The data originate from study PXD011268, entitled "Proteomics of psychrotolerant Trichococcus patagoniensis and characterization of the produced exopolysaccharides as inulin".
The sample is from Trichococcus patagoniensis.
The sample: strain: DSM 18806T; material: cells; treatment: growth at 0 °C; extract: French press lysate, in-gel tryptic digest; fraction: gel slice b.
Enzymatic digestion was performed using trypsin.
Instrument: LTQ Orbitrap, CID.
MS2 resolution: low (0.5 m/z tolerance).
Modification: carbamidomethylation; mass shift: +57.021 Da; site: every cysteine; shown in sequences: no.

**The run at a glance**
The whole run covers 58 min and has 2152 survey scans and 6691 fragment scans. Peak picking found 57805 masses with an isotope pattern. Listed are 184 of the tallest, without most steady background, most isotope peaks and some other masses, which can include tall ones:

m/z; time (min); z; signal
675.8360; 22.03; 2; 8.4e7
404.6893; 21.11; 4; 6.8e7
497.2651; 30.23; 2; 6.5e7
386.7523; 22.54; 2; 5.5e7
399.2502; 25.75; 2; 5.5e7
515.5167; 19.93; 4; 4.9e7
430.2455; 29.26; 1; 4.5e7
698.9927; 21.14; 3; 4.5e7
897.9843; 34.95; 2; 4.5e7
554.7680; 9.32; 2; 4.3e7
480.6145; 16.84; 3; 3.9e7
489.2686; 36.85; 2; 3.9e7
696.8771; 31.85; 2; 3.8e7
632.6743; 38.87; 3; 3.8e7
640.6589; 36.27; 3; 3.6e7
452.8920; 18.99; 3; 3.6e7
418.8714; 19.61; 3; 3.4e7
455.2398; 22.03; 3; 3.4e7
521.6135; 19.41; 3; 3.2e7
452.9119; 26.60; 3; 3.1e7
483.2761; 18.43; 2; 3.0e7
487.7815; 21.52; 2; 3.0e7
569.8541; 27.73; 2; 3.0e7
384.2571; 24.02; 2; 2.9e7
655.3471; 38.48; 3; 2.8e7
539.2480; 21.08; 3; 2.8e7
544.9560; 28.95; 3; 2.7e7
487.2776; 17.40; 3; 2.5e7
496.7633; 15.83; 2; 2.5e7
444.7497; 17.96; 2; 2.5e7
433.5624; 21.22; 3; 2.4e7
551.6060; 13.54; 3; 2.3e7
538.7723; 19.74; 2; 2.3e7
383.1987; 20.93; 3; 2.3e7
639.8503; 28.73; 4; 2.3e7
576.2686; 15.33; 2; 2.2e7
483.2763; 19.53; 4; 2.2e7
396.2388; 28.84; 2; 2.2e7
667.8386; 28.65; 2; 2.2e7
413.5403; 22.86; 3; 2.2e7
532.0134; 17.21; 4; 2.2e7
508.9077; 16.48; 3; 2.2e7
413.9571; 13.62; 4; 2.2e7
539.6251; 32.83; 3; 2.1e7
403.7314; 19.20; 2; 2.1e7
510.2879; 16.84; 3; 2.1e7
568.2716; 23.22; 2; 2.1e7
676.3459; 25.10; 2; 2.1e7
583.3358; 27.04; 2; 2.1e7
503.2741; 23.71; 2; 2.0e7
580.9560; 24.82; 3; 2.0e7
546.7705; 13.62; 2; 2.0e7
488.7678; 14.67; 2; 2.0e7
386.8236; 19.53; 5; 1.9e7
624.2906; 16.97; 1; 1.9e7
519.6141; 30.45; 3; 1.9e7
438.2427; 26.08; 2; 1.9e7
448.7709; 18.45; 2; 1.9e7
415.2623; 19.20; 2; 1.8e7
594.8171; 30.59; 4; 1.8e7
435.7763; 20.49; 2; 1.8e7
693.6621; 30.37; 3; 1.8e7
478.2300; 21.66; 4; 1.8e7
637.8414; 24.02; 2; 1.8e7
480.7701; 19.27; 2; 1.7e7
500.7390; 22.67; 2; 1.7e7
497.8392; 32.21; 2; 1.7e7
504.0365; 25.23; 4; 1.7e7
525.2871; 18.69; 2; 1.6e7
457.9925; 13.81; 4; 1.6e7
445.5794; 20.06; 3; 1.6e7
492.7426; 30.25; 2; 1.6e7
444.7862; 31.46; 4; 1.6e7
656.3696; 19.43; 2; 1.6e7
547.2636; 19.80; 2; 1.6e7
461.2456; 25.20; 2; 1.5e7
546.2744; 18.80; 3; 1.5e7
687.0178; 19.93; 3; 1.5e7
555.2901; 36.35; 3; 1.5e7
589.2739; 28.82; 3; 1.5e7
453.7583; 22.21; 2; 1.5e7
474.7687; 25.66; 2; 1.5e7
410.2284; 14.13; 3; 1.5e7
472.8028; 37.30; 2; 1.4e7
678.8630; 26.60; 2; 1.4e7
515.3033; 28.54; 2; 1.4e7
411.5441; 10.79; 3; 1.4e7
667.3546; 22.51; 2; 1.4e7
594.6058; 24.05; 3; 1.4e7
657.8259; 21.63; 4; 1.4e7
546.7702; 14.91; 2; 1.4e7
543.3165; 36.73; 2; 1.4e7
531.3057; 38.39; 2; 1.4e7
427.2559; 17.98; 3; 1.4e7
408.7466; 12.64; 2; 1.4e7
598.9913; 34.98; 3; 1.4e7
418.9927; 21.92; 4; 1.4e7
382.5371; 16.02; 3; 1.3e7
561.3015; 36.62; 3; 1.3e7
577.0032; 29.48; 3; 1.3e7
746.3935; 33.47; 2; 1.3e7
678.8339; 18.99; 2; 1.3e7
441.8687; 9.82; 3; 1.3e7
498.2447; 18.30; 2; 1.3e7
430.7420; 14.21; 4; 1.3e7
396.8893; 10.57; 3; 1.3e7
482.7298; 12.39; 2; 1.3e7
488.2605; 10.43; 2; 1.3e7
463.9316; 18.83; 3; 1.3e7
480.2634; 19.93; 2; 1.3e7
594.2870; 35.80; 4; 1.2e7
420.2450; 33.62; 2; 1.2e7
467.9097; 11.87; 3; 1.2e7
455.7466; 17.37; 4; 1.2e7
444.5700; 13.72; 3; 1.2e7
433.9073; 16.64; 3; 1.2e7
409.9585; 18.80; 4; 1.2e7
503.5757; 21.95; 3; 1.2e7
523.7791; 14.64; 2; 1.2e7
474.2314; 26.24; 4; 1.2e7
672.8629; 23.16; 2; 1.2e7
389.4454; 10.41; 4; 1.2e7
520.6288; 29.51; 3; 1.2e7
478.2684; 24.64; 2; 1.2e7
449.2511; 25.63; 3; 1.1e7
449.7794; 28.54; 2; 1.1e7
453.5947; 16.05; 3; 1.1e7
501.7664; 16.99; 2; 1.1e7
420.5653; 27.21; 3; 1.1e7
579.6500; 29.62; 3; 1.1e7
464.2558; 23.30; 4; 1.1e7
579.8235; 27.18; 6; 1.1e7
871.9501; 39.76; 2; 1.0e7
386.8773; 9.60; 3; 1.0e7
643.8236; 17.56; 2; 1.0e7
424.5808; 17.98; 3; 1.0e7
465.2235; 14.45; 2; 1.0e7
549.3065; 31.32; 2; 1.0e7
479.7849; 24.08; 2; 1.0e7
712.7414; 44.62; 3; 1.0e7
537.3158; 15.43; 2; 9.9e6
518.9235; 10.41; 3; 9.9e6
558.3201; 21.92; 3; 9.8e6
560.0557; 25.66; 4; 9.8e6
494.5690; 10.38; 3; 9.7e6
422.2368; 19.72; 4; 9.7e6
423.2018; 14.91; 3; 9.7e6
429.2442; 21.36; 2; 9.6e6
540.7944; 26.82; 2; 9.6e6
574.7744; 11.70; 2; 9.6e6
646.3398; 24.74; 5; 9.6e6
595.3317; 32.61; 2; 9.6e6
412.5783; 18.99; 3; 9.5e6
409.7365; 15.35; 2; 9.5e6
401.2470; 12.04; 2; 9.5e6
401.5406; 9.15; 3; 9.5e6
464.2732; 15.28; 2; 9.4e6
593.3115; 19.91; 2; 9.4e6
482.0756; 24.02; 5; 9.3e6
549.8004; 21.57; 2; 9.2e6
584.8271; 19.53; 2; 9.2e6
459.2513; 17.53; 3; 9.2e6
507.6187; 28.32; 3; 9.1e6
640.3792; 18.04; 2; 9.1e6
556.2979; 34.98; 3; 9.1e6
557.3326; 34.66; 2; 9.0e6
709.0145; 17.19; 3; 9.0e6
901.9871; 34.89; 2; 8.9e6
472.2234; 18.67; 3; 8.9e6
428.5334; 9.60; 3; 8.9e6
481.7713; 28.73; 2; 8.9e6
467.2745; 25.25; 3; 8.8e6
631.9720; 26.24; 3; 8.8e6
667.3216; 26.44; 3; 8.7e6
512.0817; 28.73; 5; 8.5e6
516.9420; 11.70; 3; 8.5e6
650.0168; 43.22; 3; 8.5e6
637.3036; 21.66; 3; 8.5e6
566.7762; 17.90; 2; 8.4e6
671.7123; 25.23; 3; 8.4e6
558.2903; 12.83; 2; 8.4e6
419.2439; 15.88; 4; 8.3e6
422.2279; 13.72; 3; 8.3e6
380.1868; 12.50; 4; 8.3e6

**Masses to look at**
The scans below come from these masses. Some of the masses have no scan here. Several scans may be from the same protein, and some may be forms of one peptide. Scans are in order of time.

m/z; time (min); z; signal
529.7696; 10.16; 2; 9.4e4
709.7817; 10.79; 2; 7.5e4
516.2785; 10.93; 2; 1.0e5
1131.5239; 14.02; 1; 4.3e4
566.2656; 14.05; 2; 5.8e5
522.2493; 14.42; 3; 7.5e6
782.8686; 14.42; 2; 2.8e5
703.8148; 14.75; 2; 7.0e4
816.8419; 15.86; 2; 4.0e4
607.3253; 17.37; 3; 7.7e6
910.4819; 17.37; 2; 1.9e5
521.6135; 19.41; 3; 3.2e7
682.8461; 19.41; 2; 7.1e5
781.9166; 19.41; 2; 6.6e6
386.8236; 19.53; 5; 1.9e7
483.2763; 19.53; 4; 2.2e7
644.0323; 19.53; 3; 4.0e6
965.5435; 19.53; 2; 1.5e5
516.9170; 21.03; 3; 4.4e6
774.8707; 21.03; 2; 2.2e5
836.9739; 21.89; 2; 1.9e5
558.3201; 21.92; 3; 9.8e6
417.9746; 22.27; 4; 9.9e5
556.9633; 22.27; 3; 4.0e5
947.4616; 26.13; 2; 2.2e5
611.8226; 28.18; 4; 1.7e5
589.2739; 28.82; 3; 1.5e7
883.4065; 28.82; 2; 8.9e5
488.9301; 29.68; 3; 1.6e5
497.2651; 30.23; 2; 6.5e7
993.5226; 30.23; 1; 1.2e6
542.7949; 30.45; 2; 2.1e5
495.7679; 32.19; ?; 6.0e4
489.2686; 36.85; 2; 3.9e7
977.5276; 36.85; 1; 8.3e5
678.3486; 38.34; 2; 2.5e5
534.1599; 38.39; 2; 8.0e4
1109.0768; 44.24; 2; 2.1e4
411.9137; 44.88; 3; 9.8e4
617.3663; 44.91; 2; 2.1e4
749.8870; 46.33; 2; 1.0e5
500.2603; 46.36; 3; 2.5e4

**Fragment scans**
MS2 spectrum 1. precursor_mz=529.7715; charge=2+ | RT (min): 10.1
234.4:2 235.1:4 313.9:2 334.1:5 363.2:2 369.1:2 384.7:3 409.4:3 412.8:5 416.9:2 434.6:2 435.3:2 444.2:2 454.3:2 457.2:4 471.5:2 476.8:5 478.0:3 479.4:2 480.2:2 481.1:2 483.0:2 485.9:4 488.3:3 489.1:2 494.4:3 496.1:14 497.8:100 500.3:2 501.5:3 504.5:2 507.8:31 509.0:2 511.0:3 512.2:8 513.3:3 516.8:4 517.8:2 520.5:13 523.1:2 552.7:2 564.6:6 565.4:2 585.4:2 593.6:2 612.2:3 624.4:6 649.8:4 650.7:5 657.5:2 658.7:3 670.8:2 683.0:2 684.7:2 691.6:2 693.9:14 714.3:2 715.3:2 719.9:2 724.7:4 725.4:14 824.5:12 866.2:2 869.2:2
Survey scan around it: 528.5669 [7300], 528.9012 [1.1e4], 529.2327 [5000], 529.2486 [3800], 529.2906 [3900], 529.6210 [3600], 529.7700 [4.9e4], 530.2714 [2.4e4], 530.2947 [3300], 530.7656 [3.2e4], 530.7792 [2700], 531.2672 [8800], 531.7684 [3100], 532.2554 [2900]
Ion assignments:
| m/z | ion |
|---|---|
| 235.1 | b2 |
| 334.1 | b3 |
| 409.4 | y3 |
| 496.1 | y4 |
| 520.5 | prec-H2O^2 |
| 624.4 | y5 |
| 725.4 | y6 |
| 824.5 | y7 |
Best match: SM(ox)VTKSSFR
Probability: 0.99

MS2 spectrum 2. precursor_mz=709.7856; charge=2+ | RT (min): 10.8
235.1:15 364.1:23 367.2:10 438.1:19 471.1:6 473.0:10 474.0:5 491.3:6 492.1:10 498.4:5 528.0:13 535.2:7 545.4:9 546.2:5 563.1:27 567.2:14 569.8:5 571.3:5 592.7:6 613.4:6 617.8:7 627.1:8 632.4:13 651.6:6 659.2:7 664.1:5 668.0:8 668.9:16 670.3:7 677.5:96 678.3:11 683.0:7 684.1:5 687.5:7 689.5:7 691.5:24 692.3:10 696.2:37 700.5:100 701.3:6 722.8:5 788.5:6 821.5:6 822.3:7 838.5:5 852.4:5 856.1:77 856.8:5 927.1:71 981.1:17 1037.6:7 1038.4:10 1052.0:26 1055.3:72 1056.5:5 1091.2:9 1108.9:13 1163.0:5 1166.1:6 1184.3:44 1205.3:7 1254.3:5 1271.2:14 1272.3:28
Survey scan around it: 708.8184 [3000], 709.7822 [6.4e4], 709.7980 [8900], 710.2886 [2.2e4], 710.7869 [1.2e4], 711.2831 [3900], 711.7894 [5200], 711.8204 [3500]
Ion assignments:
| m/z | ion |
|---|---|
| 235.1 | b2 |
| 364.1 | b3 |
| 367.2 | y3 |
| 438.1 | y4 |
| 492.1 | b4 |
| 528.0 | y9^2 |
| 535.2 | a5 |
| 563.1 | b5 |
| 567.2 | y5 |
| 592.7 | y10^2 |
| 696.2 | y6 |
| 700.5 | prec-H2O^2 |
| 856.1 | y7 |
| 927.1 | y8 |
| 981.1 | b8 |
| 1055.3 | y9 |
| 1091.2 | b10-H2O |
| 1184.3 | y10 |
| 1271.2 | y11 |
| 1272.3 | b11 |
Best match: M(ox)SEQACEEAGYK
Probability: 0.99

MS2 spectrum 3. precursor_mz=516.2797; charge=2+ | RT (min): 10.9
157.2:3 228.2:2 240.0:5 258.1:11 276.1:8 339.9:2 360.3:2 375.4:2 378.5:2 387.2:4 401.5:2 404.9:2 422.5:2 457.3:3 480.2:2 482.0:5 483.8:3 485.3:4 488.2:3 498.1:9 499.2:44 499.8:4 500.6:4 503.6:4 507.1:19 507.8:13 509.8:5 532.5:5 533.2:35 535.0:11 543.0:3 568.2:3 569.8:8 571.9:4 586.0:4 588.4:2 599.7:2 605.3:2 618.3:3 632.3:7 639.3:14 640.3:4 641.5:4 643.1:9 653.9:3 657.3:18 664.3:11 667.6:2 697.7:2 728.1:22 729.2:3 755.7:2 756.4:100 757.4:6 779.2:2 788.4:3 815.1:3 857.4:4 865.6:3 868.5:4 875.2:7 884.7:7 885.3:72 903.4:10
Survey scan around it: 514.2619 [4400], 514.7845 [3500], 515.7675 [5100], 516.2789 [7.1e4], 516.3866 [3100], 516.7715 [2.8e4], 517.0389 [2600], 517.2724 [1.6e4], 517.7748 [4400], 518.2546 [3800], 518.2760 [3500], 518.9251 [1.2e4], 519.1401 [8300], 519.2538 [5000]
Ion assignments:
| m/z | ion |
|---|---|
| 258.1 | y2-H2O or y5-H2O^2 |
| 276.1 | y2 |
| 499.2 | b5 |
| 507.1 | prec-H2O^2 |
| 533.2 | y5 |
| 639.3 | b7-H2O |
| 657.3 | b7 |
| 756.4 | b8 |
| 757.4 | b8 iso1 |
| 875.2 | y9 |
| 885.3 | b9 |
Best match: RGIGDASVEK
Probability: 0.99

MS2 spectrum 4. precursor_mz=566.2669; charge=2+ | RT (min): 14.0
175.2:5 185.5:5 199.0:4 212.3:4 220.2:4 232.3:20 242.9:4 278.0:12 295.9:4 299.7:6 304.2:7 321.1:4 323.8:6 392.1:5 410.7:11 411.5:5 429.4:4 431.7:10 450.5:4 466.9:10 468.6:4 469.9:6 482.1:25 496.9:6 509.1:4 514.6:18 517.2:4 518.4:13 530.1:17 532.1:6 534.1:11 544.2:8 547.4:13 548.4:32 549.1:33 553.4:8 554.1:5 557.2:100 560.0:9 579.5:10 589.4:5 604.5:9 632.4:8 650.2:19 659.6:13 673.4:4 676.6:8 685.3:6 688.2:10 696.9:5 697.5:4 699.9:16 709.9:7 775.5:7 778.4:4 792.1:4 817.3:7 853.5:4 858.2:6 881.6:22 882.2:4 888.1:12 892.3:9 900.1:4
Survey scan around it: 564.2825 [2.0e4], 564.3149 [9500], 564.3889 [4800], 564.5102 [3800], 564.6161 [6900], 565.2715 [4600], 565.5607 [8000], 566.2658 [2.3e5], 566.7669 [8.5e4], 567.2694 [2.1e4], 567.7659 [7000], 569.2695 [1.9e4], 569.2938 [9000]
Ion assignments:
| m/z | ion |
|---|---|
| 175.2 | y1 |
| 482.1 | b5 |
| 553.4 | b6 |
| 557.2 | prec-H2O^2 |
| 650.2 | y6 |
| 699.9 | b7 |
| 778.4 | y8 |
| 882.2 | b9-H2O |
| 892.3 | y9 |
Best match: (pyro)-QQNGAAM(ox)SLGR
Probability: 0.99

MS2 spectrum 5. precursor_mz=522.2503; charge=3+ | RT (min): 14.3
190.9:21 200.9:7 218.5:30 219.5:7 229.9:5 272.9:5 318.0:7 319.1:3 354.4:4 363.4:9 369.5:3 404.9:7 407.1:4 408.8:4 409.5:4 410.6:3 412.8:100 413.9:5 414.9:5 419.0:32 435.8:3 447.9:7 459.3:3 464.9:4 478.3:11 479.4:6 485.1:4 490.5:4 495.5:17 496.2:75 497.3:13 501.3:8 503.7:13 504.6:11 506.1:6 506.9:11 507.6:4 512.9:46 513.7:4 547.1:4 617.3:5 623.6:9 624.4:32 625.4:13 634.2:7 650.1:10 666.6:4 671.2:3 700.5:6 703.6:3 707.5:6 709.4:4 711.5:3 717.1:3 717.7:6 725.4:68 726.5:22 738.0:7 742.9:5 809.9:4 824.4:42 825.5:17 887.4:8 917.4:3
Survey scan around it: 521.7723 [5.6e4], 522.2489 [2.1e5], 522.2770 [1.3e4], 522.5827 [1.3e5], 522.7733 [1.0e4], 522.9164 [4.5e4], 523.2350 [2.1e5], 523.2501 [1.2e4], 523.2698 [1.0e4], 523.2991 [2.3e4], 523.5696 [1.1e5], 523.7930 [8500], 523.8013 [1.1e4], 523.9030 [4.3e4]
Ion assignments:
| m/z | ion |
|---|---|
| 363.4 | y3 |
| 419.0 | y7^2 |
| 447.9 | y8^2 |
Best match: QEREAGGVLDM(ox)DTK
Probability: 0.90

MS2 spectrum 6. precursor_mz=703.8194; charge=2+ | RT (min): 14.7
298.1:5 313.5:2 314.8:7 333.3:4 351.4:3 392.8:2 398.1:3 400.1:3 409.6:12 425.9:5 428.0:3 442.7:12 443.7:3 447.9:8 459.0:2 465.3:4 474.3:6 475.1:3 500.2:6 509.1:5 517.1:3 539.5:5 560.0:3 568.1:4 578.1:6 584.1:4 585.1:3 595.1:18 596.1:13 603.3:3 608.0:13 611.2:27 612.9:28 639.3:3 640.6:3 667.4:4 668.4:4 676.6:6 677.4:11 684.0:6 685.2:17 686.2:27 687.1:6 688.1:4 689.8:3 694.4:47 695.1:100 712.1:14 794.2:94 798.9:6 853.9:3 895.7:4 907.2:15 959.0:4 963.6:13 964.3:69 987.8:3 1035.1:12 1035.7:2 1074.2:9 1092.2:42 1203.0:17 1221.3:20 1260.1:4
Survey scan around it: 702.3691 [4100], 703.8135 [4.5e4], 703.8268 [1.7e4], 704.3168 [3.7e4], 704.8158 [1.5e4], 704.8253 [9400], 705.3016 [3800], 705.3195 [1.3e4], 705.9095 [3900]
Ion assignments:
| m/z | ion |
|---|---|
| 425.9 | b5-NH3 |
| 442.7 | b5 |
| 443.7 | b5 iso1 |
| 447.9 | y4 |
| 595.1 | b7-H2O |
| 608.0 | y5 |
| 611.2 | y12^2 |
| 612.9 | b7 |
| 694.4 | prec-H2O^2 |
| 712.1 | b8 |
| 794.2 | y7 |
| 798.9 | b9 |
| 907.2 | y8 |
| 959.0 | b10 |
| 964.3 | y9 |
| 1035.1 | y10 |
| 1074.2 | b11 |
| 1092.2 | y11 |
| 1203.0 | b12 |
| 1221.3 | y12 |
| 1260.1 | b13 |
Best match: GQEGAGIVSCDEGK
Probability: 0.99

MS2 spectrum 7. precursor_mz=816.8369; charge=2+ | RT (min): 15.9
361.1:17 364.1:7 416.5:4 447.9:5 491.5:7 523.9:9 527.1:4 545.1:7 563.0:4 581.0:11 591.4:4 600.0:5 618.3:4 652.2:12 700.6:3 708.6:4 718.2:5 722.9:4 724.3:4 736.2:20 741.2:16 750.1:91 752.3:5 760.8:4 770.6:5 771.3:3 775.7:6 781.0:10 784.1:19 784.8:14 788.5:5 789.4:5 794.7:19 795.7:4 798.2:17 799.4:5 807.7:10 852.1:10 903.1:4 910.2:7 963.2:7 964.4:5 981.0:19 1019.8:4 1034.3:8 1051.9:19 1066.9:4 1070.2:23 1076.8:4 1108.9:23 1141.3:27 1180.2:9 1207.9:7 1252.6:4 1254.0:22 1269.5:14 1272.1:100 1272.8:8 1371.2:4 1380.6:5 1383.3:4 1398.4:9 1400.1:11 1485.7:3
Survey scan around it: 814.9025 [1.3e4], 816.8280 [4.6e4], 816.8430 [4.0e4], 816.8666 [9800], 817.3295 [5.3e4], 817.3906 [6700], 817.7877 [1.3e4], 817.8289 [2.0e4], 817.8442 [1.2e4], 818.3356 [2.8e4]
Relative to scan 2, the neutral mass is about 214.10 Da heavier. Shared peaks include scan 2's b8 and b11. Moved by the same mass: that scan's y3 to 581.0 (y5 here), y4 to 652.2 (y6 here), y5 to 781.0 (y7 here), y6 to 910.2 (y8 here), y7 to 1070.2 (y9 here).
Ion assignments:
| m/z | ion |
|---|---|
| 361.1 | y3 |
| 523.9 | y4 |
| 545.1 | b5-H2O |
| 581.0 | y5 |
| 652.2 | y6 |
| 722.9 | b6 |
| 750.1 | b13^2 |
| 781.0 | y7 |
| 807.7 | prec-H2O^2 |
| 852.1 | b7 |
| 910.2 | y8 |
| 963.2 | b8-H2O |
| 981.0 | b8 |
| 1034.3 | b9-H2O |
| 1051.9 | b9 |
| 1070.2 | y9 |
| 1108.9 | b10 |
| 1141.3 | y10 |
| 1254.0 | b11-H2O |
| 1269.5 | y11 |
| 1272.1 | b11 |
| 1383.3 | b12-NH3 |
| 1398.4 | y12 |
Best match: M(ox)SEQACEEAGYKVD
Probability: 0.99

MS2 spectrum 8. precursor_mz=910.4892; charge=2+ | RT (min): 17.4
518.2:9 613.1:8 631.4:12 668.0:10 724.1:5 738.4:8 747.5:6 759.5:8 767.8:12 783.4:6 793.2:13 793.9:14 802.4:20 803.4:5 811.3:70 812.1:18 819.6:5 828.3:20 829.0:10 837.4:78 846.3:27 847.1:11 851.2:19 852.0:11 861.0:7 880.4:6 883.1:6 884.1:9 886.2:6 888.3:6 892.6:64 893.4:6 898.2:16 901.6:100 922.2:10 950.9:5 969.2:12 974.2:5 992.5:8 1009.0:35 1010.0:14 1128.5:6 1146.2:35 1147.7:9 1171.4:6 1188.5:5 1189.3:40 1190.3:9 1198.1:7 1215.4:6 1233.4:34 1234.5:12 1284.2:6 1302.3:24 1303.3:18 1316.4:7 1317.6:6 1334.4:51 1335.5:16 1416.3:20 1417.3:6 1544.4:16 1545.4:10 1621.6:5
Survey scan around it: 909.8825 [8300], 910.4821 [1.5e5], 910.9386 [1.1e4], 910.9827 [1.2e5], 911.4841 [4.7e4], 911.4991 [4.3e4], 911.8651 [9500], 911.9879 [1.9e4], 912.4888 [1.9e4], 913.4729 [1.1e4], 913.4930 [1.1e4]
Ion assignments:
| m/z | ion |
|---|---|
| 518.2 | y4 |
| 613.1 | y5-H2O |
| 631.4 | y5 |
| 668.0 | y12^2 |
| 724.1 | y13^2 |
| 767.8 | y14^2 |
| 793.2 | b8-H2O |
| 811.3 | b8 or y15^2 |
| 837.4 | b16^2 |
| 851.2 | y7 |
| 852.0 | y7 iso1 |
| 861.0 | y16^2 |
| 898.2 | b9 |
| 901.6 | prec-H2O^2 |
| 922.2 | y8 |
| 969.2 | b10 |
| 1009.0 | y9 |
| 1010.0 | y9 iso1 |
| 1128.5 | y10-H2O |
| 1146.2 | y10 |
| 1171.4 | b12-H2O |
| 1189.3 | b12 |
| 1190.3 | b12 iso1 |
| 1215.4 | y11-H2O |
| 1233.4 | y11 |
| 1234.5 | y11 iso1 |
| 1284.2 | b13-H2O |
| 1302.3 | b13 |
| 1303.3 | b13 iso1 |
| 1316.4 | y12-H2O |
| 1317.6 | y12-H2O iso1 |
| 1334.4 | y12 |
| 1335.5 | y12 iso1 |
| 1416.3 | b14 |
| 1417.3 | b14 iso1 |
| 1544.4 | b15 |
| 1545.4 | b15 iso1 |
| 1621.6 | y15 |
Best match: VVSSITSHSAGYLNKEK
Probability: 0.99

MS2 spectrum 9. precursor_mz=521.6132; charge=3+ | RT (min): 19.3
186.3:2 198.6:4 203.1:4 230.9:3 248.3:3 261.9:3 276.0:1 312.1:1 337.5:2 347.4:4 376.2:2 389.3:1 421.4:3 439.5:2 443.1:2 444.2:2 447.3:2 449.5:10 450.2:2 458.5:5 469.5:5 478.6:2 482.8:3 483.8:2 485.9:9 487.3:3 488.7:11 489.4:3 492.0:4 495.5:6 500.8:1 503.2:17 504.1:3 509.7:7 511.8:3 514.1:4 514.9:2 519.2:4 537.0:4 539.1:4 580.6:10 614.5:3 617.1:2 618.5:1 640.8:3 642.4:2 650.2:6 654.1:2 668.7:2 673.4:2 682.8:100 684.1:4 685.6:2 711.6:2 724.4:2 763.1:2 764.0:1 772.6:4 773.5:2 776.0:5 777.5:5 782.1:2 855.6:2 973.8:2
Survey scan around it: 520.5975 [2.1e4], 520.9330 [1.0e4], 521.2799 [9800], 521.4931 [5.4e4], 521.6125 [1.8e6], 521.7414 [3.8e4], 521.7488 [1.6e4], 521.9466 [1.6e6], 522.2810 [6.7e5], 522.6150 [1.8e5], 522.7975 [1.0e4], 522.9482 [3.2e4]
Ion assignments:
| m/z | ion |
|---|---|
| 449.5 | b9^2 |
| 488.7 | y9^2 or y14^3 |
| 682.8 | y13^2 |
Best match: VVSSITSHSAGYLNK
Probability: 0.85
Competing matches: none of these (0.15)

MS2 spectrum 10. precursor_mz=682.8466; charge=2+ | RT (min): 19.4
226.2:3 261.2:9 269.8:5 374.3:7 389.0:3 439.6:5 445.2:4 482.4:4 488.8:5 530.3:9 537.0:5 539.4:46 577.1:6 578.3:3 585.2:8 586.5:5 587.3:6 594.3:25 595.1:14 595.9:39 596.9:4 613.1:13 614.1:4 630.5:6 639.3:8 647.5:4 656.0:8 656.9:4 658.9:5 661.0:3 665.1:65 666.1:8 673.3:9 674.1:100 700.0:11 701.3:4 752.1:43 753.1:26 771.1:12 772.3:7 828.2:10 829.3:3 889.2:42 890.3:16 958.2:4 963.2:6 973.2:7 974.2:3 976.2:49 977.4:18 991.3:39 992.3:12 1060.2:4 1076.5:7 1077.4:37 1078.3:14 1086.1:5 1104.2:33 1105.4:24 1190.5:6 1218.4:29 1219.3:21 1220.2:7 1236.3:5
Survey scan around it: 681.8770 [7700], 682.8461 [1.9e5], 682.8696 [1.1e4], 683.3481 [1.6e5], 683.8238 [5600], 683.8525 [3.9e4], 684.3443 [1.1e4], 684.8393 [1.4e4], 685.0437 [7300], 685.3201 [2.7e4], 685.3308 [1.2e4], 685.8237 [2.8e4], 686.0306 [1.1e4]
Ion assignments:
| m/z | ion |
|---|---|
| 261.2 | y2 |
| 269.8 | b3-H2O |
| 389.0 | b4 |
| 445.2 | y8^2 |
| 530.3 | y10-H2O^2 |
| 537.0 | y4 |
| 539.4 | y10^2 |
| 577.1 | y5-NH3 |
| 585.2 | a6 |
| 594.3 | y5 |
| 595.9 | y11^2 |
| 613.1 | b6 |
| 614.1 | b6 iso1 |
| 639.3 | y12^2 |
| 665.1 | y6 |
| 666.1 | y6 iso1 |
| 674.1 | prec-H2O^2 |
| 700.0 | b7 |
| 752.1 | y7 |
| 771.1 | b8 |
| 772.3 | b8 iso1 |
| 828.2 | b9 |
| 829.3 | b9 iso1 |
| 889.2 | y8 |
| 890.3 | y8 iso1 |
| 958.2 | y9-H2O |
| 963.2 | a10 |
| 973.2 | b10-H2O |
| 974.2 | b10-H2O iso1 |
| 976.2 | y9 |
| 977.4 | y9 iso1 |
| 991.3 | b10 |
| 992.3 | b10 iso1 |
| 1060.2 | y10-NH3 |
| 1077.4 | y10 |
| 1078.3 | y10 iso1 |
| 1104.2 | b11 |
| 1105.4 | b11 iso1 |
| 1218.4 | b12 |
| 1219.3 | b12 iso1 |
Best match: SSITSHSAGYLNK
Probability: 0.99

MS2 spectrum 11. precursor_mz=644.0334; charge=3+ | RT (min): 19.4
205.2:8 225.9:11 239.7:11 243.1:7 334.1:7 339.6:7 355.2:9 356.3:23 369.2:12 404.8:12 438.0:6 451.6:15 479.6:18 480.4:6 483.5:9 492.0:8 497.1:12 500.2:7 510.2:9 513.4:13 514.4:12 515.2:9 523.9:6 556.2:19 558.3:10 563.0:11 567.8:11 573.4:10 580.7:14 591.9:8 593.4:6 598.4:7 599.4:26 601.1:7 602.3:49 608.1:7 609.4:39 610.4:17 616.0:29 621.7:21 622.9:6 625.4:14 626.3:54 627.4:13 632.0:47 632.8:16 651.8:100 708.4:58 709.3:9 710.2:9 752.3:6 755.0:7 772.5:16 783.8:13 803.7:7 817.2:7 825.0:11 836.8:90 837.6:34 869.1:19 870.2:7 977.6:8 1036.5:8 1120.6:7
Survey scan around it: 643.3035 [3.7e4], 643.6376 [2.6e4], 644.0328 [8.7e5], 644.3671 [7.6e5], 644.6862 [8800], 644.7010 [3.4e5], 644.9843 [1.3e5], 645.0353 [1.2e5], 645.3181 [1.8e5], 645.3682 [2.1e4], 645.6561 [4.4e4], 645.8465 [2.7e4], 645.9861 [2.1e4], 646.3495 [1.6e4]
Ion assignments:
| m/z | ion |
|---|---|
| 334.1 | y8^3 |
| 369.2 | b3-H2O |
| 500.2 | y8^2 |
| 513.4 | y4 |
| 580.7 | b10^2 |
| 593.4 | y10-H2O^2 |
| 601.1 | y15^3 |
| 602.3 | y10^2 |
| 651.8 | y11^2 |
| 708.4 | y12^2 |
| 772.5 | y13^2 |
| 836.8 | y14^2 |
Best match: EKEQIVGFQTEKPLKR
Probability: 0.99

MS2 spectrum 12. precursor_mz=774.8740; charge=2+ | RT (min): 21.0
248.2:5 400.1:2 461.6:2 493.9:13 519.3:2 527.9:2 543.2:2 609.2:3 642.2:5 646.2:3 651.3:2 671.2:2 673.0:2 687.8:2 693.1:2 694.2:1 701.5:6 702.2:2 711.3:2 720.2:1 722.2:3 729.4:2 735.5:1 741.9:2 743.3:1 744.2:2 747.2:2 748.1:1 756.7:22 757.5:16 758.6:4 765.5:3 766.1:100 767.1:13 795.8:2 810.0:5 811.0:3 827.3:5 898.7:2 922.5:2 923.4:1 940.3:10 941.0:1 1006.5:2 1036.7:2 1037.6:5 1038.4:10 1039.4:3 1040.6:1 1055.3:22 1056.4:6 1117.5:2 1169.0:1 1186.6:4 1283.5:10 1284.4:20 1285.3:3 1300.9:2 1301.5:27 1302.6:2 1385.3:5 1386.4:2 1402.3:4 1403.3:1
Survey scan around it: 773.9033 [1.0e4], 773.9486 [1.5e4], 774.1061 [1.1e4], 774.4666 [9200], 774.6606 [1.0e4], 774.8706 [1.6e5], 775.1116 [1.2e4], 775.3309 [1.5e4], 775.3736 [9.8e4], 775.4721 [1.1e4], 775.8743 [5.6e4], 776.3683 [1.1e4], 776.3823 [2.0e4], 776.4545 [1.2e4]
Ion assignments:
| m/z | ion |
|---|---|
| 248.2 | y2 |
| 493.9 | y4 |
| 609.2 | y5 |
| 646.2 | y12^2 |
| 671.2 | b6 |
| 711.3 | b7-NH3 |
| 722.2 | y6 |
| 766.1 | prec-H2O^2 |
| 827.3 | b8 |
| 940.3 | b9 |
| 1006.5 | y10 |
| 1037.6 | b10-H2O |
| 1038.4 | b10-NH3 |
| 1039.4 | b10-NH3 iso1 |
| 1055.3 | b10 |
| 1056.4 | b10 iso1 |
| 1186.6 | b11 |
| 1283.5 | b12-H2O |
| 1284.4 | b12-NH3 |
| 1285.3 | b12-NH3 iso1 |
| 1301.5 | b12 |
| 1302.6 | b12 iso1 |
Best match: QEREAGGVLDMDTK
Probability: 0.99

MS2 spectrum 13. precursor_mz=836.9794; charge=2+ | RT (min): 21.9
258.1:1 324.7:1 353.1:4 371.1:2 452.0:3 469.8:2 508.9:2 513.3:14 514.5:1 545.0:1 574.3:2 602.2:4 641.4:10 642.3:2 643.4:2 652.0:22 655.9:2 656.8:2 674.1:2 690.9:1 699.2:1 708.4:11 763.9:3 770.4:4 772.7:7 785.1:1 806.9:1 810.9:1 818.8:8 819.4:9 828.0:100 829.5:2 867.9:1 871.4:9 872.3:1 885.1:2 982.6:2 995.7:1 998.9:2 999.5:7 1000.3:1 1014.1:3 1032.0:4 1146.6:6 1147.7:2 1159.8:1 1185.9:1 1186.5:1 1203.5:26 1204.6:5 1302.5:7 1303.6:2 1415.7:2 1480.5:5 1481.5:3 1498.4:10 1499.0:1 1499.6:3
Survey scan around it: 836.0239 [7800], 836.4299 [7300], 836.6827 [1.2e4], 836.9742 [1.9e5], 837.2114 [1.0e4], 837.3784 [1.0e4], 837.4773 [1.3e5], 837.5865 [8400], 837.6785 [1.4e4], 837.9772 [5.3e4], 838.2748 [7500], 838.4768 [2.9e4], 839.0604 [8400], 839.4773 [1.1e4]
Compared with scan 11, this peptide measures about 257.13 Da lighter. Shared peaks include that scan's y4, y10^2, y11^2 and y12^2.
Ion assignments:
| m/z | ion |
|---|---|
| 353.1 | b3-H2O |
| 371.1 | b3 |
| 513.3 | y4 |
| 514.5 | y4 iso1 |
| 602.2 | y10^2 |
| 641.4 | y5 |
| 642.3 | y5 iso1 |
| 652.0 | y11^2 |
| 708.4 | y12^2 |
| 770.4 | y6 |
| 828.0 | prec-H2O^2 |
| 871.4 | y7 |
| 872.3 | y7 iso1 |
| 999.5 | y8 |
| 1000.3 | y8 iso1 |
| 1146.6 | y9 |
| 1147.7 | y9 iso1 |
| 1203.5 | y10 |
| 1204.6 | y10 iso1 |
Best match: EQIVGFQTEKPLKR
Probability: 0.99

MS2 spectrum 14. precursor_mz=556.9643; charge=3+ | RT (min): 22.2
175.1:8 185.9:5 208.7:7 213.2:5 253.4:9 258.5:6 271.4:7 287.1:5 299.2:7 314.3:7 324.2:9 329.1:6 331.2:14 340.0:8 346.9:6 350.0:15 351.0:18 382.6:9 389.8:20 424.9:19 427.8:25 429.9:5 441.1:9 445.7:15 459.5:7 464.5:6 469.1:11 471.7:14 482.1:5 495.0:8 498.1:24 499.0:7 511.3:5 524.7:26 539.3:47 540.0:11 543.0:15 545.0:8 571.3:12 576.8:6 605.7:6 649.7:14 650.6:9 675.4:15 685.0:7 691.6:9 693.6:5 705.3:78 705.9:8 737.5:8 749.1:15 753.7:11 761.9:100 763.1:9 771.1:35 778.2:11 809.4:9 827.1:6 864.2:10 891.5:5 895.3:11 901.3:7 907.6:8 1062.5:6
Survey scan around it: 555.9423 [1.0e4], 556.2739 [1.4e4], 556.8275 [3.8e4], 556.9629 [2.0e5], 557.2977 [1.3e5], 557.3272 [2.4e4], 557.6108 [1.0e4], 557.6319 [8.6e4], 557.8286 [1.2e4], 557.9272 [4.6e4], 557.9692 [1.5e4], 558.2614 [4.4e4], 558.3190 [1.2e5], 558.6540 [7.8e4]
Ion assignments:
| m/z | ion |
|---|---|
| 331.2 | y3 |
| 389.8 | y6^2 |
| 498.1 | y8^2 |
| 511.3 | b4-NH3 |
| 571.3 | y9^2 |
| 675.4 | b5 |
| 705.3 | b11^2 |
| 761.9 | b12^2 |
| 778.2 | y6 or y12^2 |
| 891.5 | b7 |
Best match: LREEFSEQYRALK
Probability: 0.99

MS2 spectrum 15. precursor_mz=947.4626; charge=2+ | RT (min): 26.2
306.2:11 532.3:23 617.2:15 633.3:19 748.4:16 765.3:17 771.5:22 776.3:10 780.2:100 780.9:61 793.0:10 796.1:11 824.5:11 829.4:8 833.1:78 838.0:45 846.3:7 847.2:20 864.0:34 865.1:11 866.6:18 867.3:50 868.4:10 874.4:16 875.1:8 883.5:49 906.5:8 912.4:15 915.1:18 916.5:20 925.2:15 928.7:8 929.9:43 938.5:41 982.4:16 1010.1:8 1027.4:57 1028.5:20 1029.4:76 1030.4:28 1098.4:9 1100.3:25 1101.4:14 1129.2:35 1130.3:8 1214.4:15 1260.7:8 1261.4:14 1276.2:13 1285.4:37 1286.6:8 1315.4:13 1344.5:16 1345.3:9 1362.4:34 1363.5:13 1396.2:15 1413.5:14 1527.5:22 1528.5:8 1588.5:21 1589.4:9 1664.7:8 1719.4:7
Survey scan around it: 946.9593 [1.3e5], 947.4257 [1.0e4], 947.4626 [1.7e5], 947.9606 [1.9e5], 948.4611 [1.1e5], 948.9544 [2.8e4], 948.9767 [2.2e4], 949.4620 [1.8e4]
Ion assignments:
| m/z | ion |
|---|---|
| 306.2 | y2 |
| 532.3 | y4 |
| 633.3 | y5 |
| 765.3 | b7 |
| 796.1 | y6 |
| 833.1 | y14^2 |
| 867.3 | y7 |
| 868.4 | y7 iso1 |
| 874.4 | y15-H2O^2 |
| 883.5 | y15^2 |
| 912.4 | b8 |
| 938.5 | prec-H2O^2 |
| 982.4 | y8 |
| 1027.4 | b9 |
| 1028.5 | b9 iso1 |
| 1098.4 | b10 |
| 1129.2 | y9 |
| 1130.3 | y9 iso1 |
| 1261.4 | b11 |
| 1285.4 | y11 |
| 1344.5 | b12-H2O |
| 1345.3 | b12-H2O iso1 |
| 1362.4 | b12 |
| 1363.5 | b12 iso1 |
| 1413.5 | y12 |
| 1527.5 | y13 |
| 1528.5 | y13 iso1 |
| 1588.5 | b14 |
| 1589.4 | b14 iso1 |
| 1664.7 | y14 |
| 1719.4 | b15 |
Best match: KTHNQGVFDAYTPEMR
Probability: 0.90

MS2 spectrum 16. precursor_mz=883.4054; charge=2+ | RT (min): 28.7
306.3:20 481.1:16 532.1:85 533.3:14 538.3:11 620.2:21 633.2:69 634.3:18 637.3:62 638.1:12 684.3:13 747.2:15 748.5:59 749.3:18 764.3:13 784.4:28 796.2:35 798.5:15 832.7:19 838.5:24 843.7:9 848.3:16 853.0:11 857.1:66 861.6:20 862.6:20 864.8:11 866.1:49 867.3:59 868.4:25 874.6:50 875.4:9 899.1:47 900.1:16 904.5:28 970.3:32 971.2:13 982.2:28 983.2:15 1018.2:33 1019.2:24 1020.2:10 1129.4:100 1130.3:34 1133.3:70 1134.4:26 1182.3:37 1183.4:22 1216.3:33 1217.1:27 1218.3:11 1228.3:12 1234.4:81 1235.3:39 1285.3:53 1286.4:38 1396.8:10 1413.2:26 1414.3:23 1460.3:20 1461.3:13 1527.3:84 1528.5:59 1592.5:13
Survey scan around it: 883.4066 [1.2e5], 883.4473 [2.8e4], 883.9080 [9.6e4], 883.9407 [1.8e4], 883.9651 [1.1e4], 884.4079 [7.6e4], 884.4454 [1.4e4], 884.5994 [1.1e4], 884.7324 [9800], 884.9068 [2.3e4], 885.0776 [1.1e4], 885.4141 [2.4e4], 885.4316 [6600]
Against scan 15, this peptide measures about 128.11 Da lighter. The peaks in common include that scan's y4, y5, y6, y7, y8, y9, y11 and y14^2. Shifted by that mass: scan 15's b7 to 637.3 (b6 here), b8 to 784.4 (b7 here), b10 to 970.3 (b9 here), b11 to 1133.3 (b10 here), b12 to 1234.4 (b11 here).
Ion assignments:
| m/z | ion |
|---|---|
| 481.1 | b4 |
| 532.1 | y4 |
| 533.3 | y4 iso1 |
| 620.2 | b6-NH3 |
| 633.2 | y5 |
| 634.3 | y5 iso1 |
| 637.3 | b6 |
| 638.1 | b6 iso1 |
| 764.3 | y13^2 |
| 784.4 | b7 |
| 796.2 | y6 |
| 832.7 | y14^2 |
| 867.3 | y7 |
| 868.4 | y7 iso1 |
| 874.6 | prec-H2O^2 |
| 970.3 | b9 |
| 971.2 | b9 iso1 |
| 982.2 | y8 |
| 983.2 | y8 iso1 |
| 1129.4 | y9 |
| 1130.3 | y9 iso1 |
| 1133.3 | b10 |
| 1134.4 | b10 iso1 |
| 1228.3 | y10 |
| 1234.4 | b11 |
| 1235.3 | b11 iso1 |
| 1285.3 | y11 |
| 1286.4 | y11 iso1 |
Best match: THNQGVFDAYTPEMR
Probability: 0.99

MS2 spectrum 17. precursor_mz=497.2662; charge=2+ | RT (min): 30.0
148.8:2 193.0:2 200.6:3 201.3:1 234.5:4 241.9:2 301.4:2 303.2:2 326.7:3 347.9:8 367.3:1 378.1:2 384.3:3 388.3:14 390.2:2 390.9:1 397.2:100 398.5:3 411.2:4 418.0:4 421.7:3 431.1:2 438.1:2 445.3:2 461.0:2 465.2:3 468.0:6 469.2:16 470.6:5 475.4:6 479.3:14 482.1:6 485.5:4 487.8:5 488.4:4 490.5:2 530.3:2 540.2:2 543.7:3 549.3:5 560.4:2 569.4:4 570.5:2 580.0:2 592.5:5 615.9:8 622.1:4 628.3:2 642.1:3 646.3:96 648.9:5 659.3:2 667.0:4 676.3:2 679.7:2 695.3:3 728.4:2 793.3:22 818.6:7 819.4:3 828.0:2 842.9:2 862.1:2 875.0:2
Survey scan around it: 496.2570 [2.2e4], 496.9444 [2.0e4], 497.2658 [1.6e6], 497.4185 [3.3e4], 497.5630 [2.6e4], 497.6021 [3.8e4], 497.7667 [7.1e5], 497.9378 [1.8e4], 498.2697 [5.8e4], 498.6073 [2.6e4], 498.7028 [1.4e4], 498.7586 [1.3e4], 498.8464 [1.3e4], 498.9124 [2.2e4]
Ion assignments:
| m/z | ion |
|---|---|
| 347.9 | b3 |
| 397.2 | y7^2 |
| 549.3 | y5 |
| 646.3 | y6 |
| 793.3 | y7 |
Best match: SLM(ox)PFGGIR
Probability: 0.99

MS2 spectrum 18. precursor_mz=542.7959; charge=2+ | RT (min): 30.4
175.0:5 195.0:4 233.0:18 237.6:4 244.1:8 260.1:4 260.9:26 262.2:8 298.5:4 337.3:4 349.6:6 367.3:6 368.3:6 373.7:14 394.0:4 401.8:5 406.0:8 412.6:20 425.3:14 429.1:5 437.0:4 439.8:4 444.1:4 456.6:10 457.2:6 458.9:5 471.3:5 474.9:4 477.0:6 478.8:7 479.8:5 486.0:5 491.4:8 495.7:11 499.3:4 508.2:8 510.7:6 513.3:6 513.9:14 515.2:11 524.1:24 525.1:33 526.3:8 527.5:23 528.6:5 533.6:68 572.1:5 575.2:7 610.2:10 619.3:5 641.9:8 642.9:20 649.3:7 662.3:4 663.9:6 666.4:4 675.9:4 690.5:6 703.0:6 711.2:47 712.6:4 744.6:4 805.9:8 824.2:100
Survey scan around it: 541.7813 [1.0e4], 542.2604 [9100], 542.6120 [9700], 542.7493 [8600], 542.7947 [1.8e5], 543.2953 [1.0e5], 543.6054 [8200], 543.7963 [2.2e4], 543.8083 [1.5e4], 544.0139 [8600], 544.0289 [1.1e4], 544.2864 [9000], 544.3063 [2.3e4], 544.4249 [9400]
Ion assignments:
| m/z | ion |
|---|---|
| 175.0 | y1 |
| 233.0 | a2 |
| 260.9 | b2 |
| 262.2 | y2 |
| 412.6 | y7^2 |
| 425.3 | y3 |
| 457.2 | b4-H2O |
| 533.6 | prec-H2O^2 |
| 572.1 | b5-NH3 |
| 610.2 | y5 |
| 711.2 | y6 |
| 824.2 | y7 |
Best match: LFLTNAYSR
Probability: 0.99

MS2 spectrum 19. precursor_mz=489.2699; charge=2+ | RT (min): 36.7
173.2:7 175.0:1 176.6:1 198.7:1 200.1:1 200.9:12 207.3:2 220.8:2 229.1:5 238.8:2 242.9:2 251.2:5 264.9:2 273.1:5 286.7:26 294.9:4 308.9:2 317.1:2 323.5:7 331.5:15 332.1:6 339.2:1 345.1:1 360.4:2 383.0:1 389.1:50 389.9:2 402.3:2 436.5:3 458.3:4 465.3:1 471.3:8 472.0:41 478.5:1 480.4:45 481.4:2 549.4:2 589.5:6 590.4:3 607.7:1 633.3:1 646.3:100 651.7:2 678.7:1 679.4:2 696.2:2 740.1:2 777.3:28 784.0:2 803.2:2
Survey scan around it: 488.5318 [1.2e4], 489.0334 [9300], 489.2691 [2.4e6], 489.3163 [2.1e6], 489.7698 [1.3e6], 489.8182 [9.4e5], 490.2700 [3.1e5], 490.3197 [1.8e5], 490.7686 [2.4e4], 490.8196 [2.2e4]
Against scan 17, the neutral mass is about 15.99 Da lighter. Recurring here: scan 17's y5 and y6. Shifted by that mass, divided by the ion's charge: that scan's b3 to 332.1, y7 to 777.3, y7^2 to 389.1.
Ion assignments:
| m/z | ion |
|---|---|
| 173.2 | a2 |
| 200.9 | b2 |
| 332.1 | b3 |
| 389.1 | y7^2 |
| 480.4 | prec-H2O^2 |
| 549.4 | y5 |
| 646.3 | y6 |
| 777.3 | y7 |
| 803.2 | b8 |
Best match: SLMPFGGIR
Probability: 0.99

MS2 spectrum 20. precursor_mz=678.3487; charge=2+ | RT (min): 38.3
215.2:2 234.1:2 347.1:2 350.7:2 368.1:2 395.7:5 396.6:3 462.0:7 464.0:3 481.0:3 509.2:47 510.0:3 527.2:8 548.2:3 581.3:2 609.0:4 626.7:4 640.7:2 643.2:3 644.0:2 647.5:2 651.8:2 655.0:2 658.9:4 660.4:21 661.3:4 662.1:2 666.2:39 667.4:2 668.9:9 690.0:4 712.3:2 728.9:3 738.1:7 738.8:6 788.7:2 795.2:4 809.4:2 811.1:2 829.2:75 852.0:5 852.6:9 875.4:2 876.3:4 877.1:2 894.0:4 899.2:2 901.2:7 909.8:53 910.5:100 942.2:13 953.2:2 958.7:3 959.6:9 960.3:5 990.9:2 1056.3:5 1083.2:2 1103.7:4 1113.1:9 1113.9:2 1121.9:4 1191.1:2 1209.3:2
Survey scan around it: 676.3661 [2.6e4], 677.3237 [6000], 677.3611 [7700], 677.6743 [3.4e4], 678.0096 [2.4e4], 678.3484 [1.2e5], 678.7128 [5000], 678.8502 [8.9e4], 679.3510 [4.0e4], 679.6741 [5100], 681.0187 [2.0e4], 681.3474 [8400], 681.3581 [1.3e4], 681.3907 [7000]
Ion assignments:
| m/z | ion |
|---|---|
| 462.0 | y4 |
| 527.2 | b5 |
| 609.0 | y5 |
| 666.2 | y6 |
| 668.9 | prec-H2O^2 |
| 690.0 | b6 |
| 811.1 | y7-H2O |
| 829.2 | y7 |
| 876.3 | b8-H2O |
| 942.2 | y8 |
| 1056.3 | y9 |
| 1113.1 | y10 |
Best match: ELGNIYGFDISK
Probability: 0.99

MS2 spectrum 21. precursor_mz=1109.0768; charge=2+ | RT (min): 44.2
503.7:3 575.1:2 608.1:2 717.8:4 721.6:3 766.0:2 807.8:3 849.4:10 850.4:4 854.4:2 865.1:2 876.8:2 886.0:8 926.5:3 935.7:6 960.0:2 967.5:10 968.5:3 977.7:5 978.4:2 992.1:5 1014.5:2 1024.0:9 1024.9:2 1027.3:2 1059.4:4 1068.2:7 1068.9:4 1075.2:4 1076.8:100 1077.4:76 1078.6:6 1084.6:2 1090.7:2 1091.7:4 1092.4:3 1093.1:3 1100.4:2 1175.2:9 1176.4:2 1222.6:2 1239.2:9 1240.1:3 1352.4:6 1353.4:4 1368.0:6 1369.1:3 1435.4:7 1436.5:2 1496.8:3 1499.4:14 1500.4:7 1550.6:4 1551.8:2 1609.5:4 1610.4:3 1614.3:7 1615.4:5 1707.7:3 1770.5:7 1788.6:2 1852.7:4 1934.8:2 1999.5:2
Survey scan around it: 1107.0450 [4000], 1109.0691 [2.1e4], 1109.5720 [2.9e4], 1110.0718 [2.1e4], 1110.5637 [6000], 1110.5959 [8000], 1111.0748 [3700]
Ion assignments:
| m/z | ion |
|---|---|
| 575.1 | a6 |
| 608.1 | y5 |
| 807.8 | y13^2 |
| 849.4 | y7 |
| 850.4 | y7 iso1 |
| 865.1 | b8 |
| 967.5 | y16^2 |
| 978.4 | b9 |
| 1024.0 | y17^2 |
| 1059.4 | y18^2 |
| 1075.2 | y9-NH3 |
| 1092.4 | y9 |
| 1239.2 | y10 |
| 1240.1 | y10 iso1 |
| 1352.4 | y11 |
| 1353.4 | y11 iso1 |
| 1499.4 | y12 |
| 1500.4 | y12 iso1 |
| 1609.5 | b14 |
| 1610.4 | b14 iso1 |
| 1770.5 | y15 |
| 1852.7 | b16 |
| 1999.5 | b17 |
Best match: VALYGVDFLM(ox)QDKLNEFAK
Probability: 0.99

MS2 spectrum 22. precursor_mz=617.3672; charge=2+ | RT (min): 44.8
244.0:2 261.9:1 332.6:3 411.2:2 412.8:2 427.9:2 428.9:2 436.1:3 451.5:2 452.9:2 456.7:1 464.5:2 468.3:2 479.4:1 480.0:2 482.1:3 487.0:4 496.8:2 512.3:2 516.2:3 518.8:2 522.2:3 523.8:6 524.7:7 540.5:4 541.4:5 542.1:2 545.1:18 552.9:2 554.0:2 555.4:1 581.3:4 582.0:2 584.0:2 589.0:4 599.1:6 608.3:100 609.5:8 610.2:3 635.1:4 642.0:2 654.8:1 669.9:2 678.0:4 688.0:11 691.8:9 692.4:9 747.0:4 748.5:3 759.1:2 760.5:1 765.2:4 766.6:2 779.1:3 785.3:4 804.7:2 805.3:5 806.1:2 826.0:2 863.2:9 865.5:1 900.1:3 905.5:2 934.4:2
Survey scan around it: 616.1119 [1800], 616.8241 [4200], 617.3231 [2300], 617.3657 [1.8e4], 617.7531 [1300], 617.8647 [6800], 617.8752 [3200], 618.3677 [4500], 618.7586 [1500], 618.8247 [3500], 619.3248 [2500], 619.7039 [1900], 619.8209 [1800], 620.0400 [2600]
Ion assignments:
| m/z | ion |
|---|---|
| 522.2 | y4 |
| 599.1 | b5 |
| 608.3 | prec-H2O^2 |
| 635.1 | y5 |
| 765.2 | b7-H2O |
| 863.2 | y7 |
Best match: EIKDILAYLR
Probability: 0.99

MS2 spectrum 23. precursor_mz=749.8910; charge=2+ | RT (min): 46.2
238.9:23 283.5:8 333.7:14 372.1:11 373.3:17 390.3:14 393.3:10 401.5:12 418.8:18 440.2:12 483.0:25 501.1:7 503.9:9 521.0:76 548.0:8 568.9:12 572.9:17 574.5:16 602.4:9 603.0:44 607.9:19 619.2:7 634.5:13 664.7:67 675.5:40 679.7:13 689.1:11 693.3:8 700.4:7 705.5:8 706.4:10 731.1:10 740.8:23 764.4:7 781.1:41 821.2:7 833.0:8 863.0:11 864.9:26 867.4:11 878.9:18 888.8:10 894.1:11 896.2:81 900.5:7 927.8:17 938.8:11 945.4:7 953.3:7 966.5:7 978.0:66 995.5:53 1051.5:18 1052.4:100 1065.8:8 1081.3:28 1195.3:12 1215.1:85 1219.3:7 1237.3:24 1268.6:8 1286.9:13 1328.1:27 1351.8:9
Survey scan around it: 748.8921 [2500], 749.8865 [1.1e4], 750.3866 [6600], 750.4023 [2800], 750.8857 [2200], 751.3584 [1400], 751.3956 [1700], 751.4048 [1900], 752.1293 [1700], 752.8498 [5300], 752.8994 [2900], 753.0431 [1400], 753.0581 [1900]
Against scan 21, this peptide measures about 718.37 Da lighter. Moved by the same mass, divided by the ion's charge: that scan's y10 to 521.0 (y4 here), y12 to 781.1 (y6 here), y15 to 1052.4 (y9 here), y17^2 to 664.7 (y11^2 here).
Ion assignments:
| m/z | ion |
|---|---|
| 503.9 | b5 or y4-NH3 |
| 521.0 | y4 |
| 603.0 | b6 |
| 664.7 | y11^2 |
| 740.8 | prec-H2O^2 |
| 764.4 | y6-NH3 |
| 781.1 | y6 |
| 896.2 | y7 |
| 995.5 | y8 |
| 1052.4 | y9 |
| 1215.1 | y10 |
| 1219.3 | b11-H2O |
| 1237.3 | b11 |
Best match: VALYGVDFLMQDK
Probability: 0.99

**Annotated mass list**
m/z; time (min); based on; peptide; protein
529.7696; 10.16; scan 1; SM(ox)VTKSSFR; Formate acetyltransferase (A0A2T5IKY9)
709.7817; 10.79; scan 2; M(ox)SEQACEEAGYK; Formate acetyltransferase (A0A2T5IKY9)
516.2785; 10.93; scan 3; RGIGDASVEK; ATP-dependent DNA helicase (A0A2T5IMH2)
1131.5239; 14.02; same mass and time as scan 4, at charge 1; (pyro)-QQNGAAM(ox)SLGR; Formate acetyltransferase (A0A2T5IKY9)
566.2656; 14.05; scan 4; (pyro)-QQNGAAM(ox)SLGR; Formate acetyltransferase (A0A2T5IKY9)
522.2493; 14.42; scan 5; QEREAGGVLDM(ox)DTK; Formate acetyltransferase (A0A2T5IKY9)
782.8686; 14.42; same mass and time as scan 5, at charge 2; QEREAGGVLDM(ox)DTK; Formate acetyltransferase (A0A2T5IKY9)
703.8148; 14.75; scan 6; GQEGAGIVSCDEGK; purF
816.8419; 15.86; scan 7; M(ox)SEQACEEAGYKVD; Formate acetyltransferase (A0A2T5IKY9)
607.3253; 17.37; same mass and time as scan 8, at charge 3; VVSSITSHSAGYLNKEK; Formate acetyltransferase (A0A2T5IKY9)
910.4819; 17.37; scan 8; VVSSITSHSAGYLNKEK; Formate acetyltransferase (A0A2T5IKY9)
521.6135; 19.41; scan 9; VVSSITSHSAGYLNK; Formate acetyltransferase (A0A2T5IKY9)
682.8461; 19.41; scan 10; SSITSHSAGYLNK; Formate acetyltransferase (A0A2T5IKY9)
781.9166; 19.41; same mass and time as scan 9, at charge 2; VVSSITSHSAGYLNK; Formate acetyltransferase (A0A2T5IKY9)
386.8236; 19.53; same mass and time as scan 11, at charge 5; EKEQIVGFQTEKPLKR; Formate acetyltransferase (A0A2T5IKY9)
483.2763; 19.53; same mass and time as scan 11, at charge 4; EKEQIVGFQTEKPLKR; Formate acetyltransferase (A0A2T5IKY9)
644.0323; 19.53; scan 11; EKEQIVGFQTEKPLKR; Formate acetyltransferase (A0A2T5IKY9)
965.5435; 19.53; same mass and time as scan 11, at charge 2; EKEQIVGFQTEKPLKR; Formate acetyltransferase (A0A2T5IKY9)
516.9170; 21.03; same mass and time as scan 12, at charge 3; QEREAGGVLDMDTK; Formate acetyltransferase (A0A2T5IKY9)
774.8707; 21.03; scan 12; QEREAGGVLDMDTK; Formate acetyltransferase (A0A2T5IKY9)
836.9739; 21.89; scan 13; EQIVGFQTEKPLKR; Formate acetyltransferase (A0A2T5IKY9)
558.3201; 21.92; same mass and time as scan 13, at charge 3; EQIVGFQTEKPLKR; Formate acetyltransferase (A0A2T5IKY9)
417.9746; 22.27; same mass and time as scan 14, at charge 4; LREEFSEQYRALK; Formate acetyltransferase (A0A2T5IKY9)
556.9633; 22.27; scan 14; LREEFSEQYRALK; Formate acetyltransferase (A0A2T5IKY9)
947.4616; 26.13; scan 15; KTHNQGVFDAYTPEMR; Formate acetyltransferase (A0A2T5IKY9)
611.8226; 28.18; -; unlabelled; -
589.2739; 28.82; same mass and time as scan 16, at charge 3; THNQGVFDAYTPEMR; Formate acetyltransferase (A0A2T5IKY9)
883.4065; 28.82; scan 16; THNQGVFDAYTPEMR; Formate acetyltransferase (A0A2T5IKY9)
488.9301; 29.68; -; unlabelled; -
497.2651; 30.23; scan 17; SLM(ox)PFGGIR; Formate acetyltransferase (A0A2T5IKY9)
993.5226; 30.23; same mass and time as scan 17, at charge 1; SLM(ox)PFGGIR; Formate acetyltransferase (A0A2T5IKY9)
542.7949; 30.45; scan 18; LFLTNAYSR; ATP-dependent DNA helicase (A0A2T5IMH2)
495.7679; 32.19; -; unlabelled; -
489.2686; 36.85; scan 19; SLMPFGGIR; Formate acetyltransferase (A0A2T5IKY9)
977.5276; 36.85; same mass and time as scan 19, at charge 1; SLMPFGGIR; Formate acetyltransferase (A0A2T5IKY9)
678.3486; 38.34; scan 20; ELGNIYGFDISK; Formate acetyltransferase (A0A2T5IKY9)
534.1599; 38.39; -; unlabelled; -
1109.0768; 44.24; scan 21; VALYGVDFLM(ox)QDKLNEFAK; Formate acetyltransferase (A0A2T5IKY9)
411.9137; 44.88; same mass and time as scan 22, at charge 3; EIKDILAYLR; ATP-dependent DNA helicase (A0A2T5IMH2)
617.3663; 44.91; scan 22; EIKDILAYLR; ATP-dependent DNA helicase (A0A2T5IMH2)
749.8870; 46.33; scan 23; VALYGVDFLMQDK; Formate acetyltransferase (A0A2T5IKY9)
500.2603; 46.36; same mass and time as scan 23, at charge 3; VALYGVDFLMQDK; Formate acetyltransferase (A0A2T5IKY9)

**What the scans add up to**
- Scans 1, 2, 4, 5, 7, 8, 9, 10, 11, 12, 13, 14, 15, 16, 17, 19, 20, 21 and 23: 17 peptides of Formate acetyltransferase (C8U37_10827, A0A2T5IKY9). These scans cover residues 56-123, 135-150, 177-195, 208-220, 224-235, 257-267 and 336-344 of its 742 residues.
- Scans 3, 18 and 22: 3 peptides of ATP-dependent DNA helicase (C8U37_10698, A0A2T5IMH2). These scans cover residues 390-399, 419-428 and 611-619 of its 757 residues.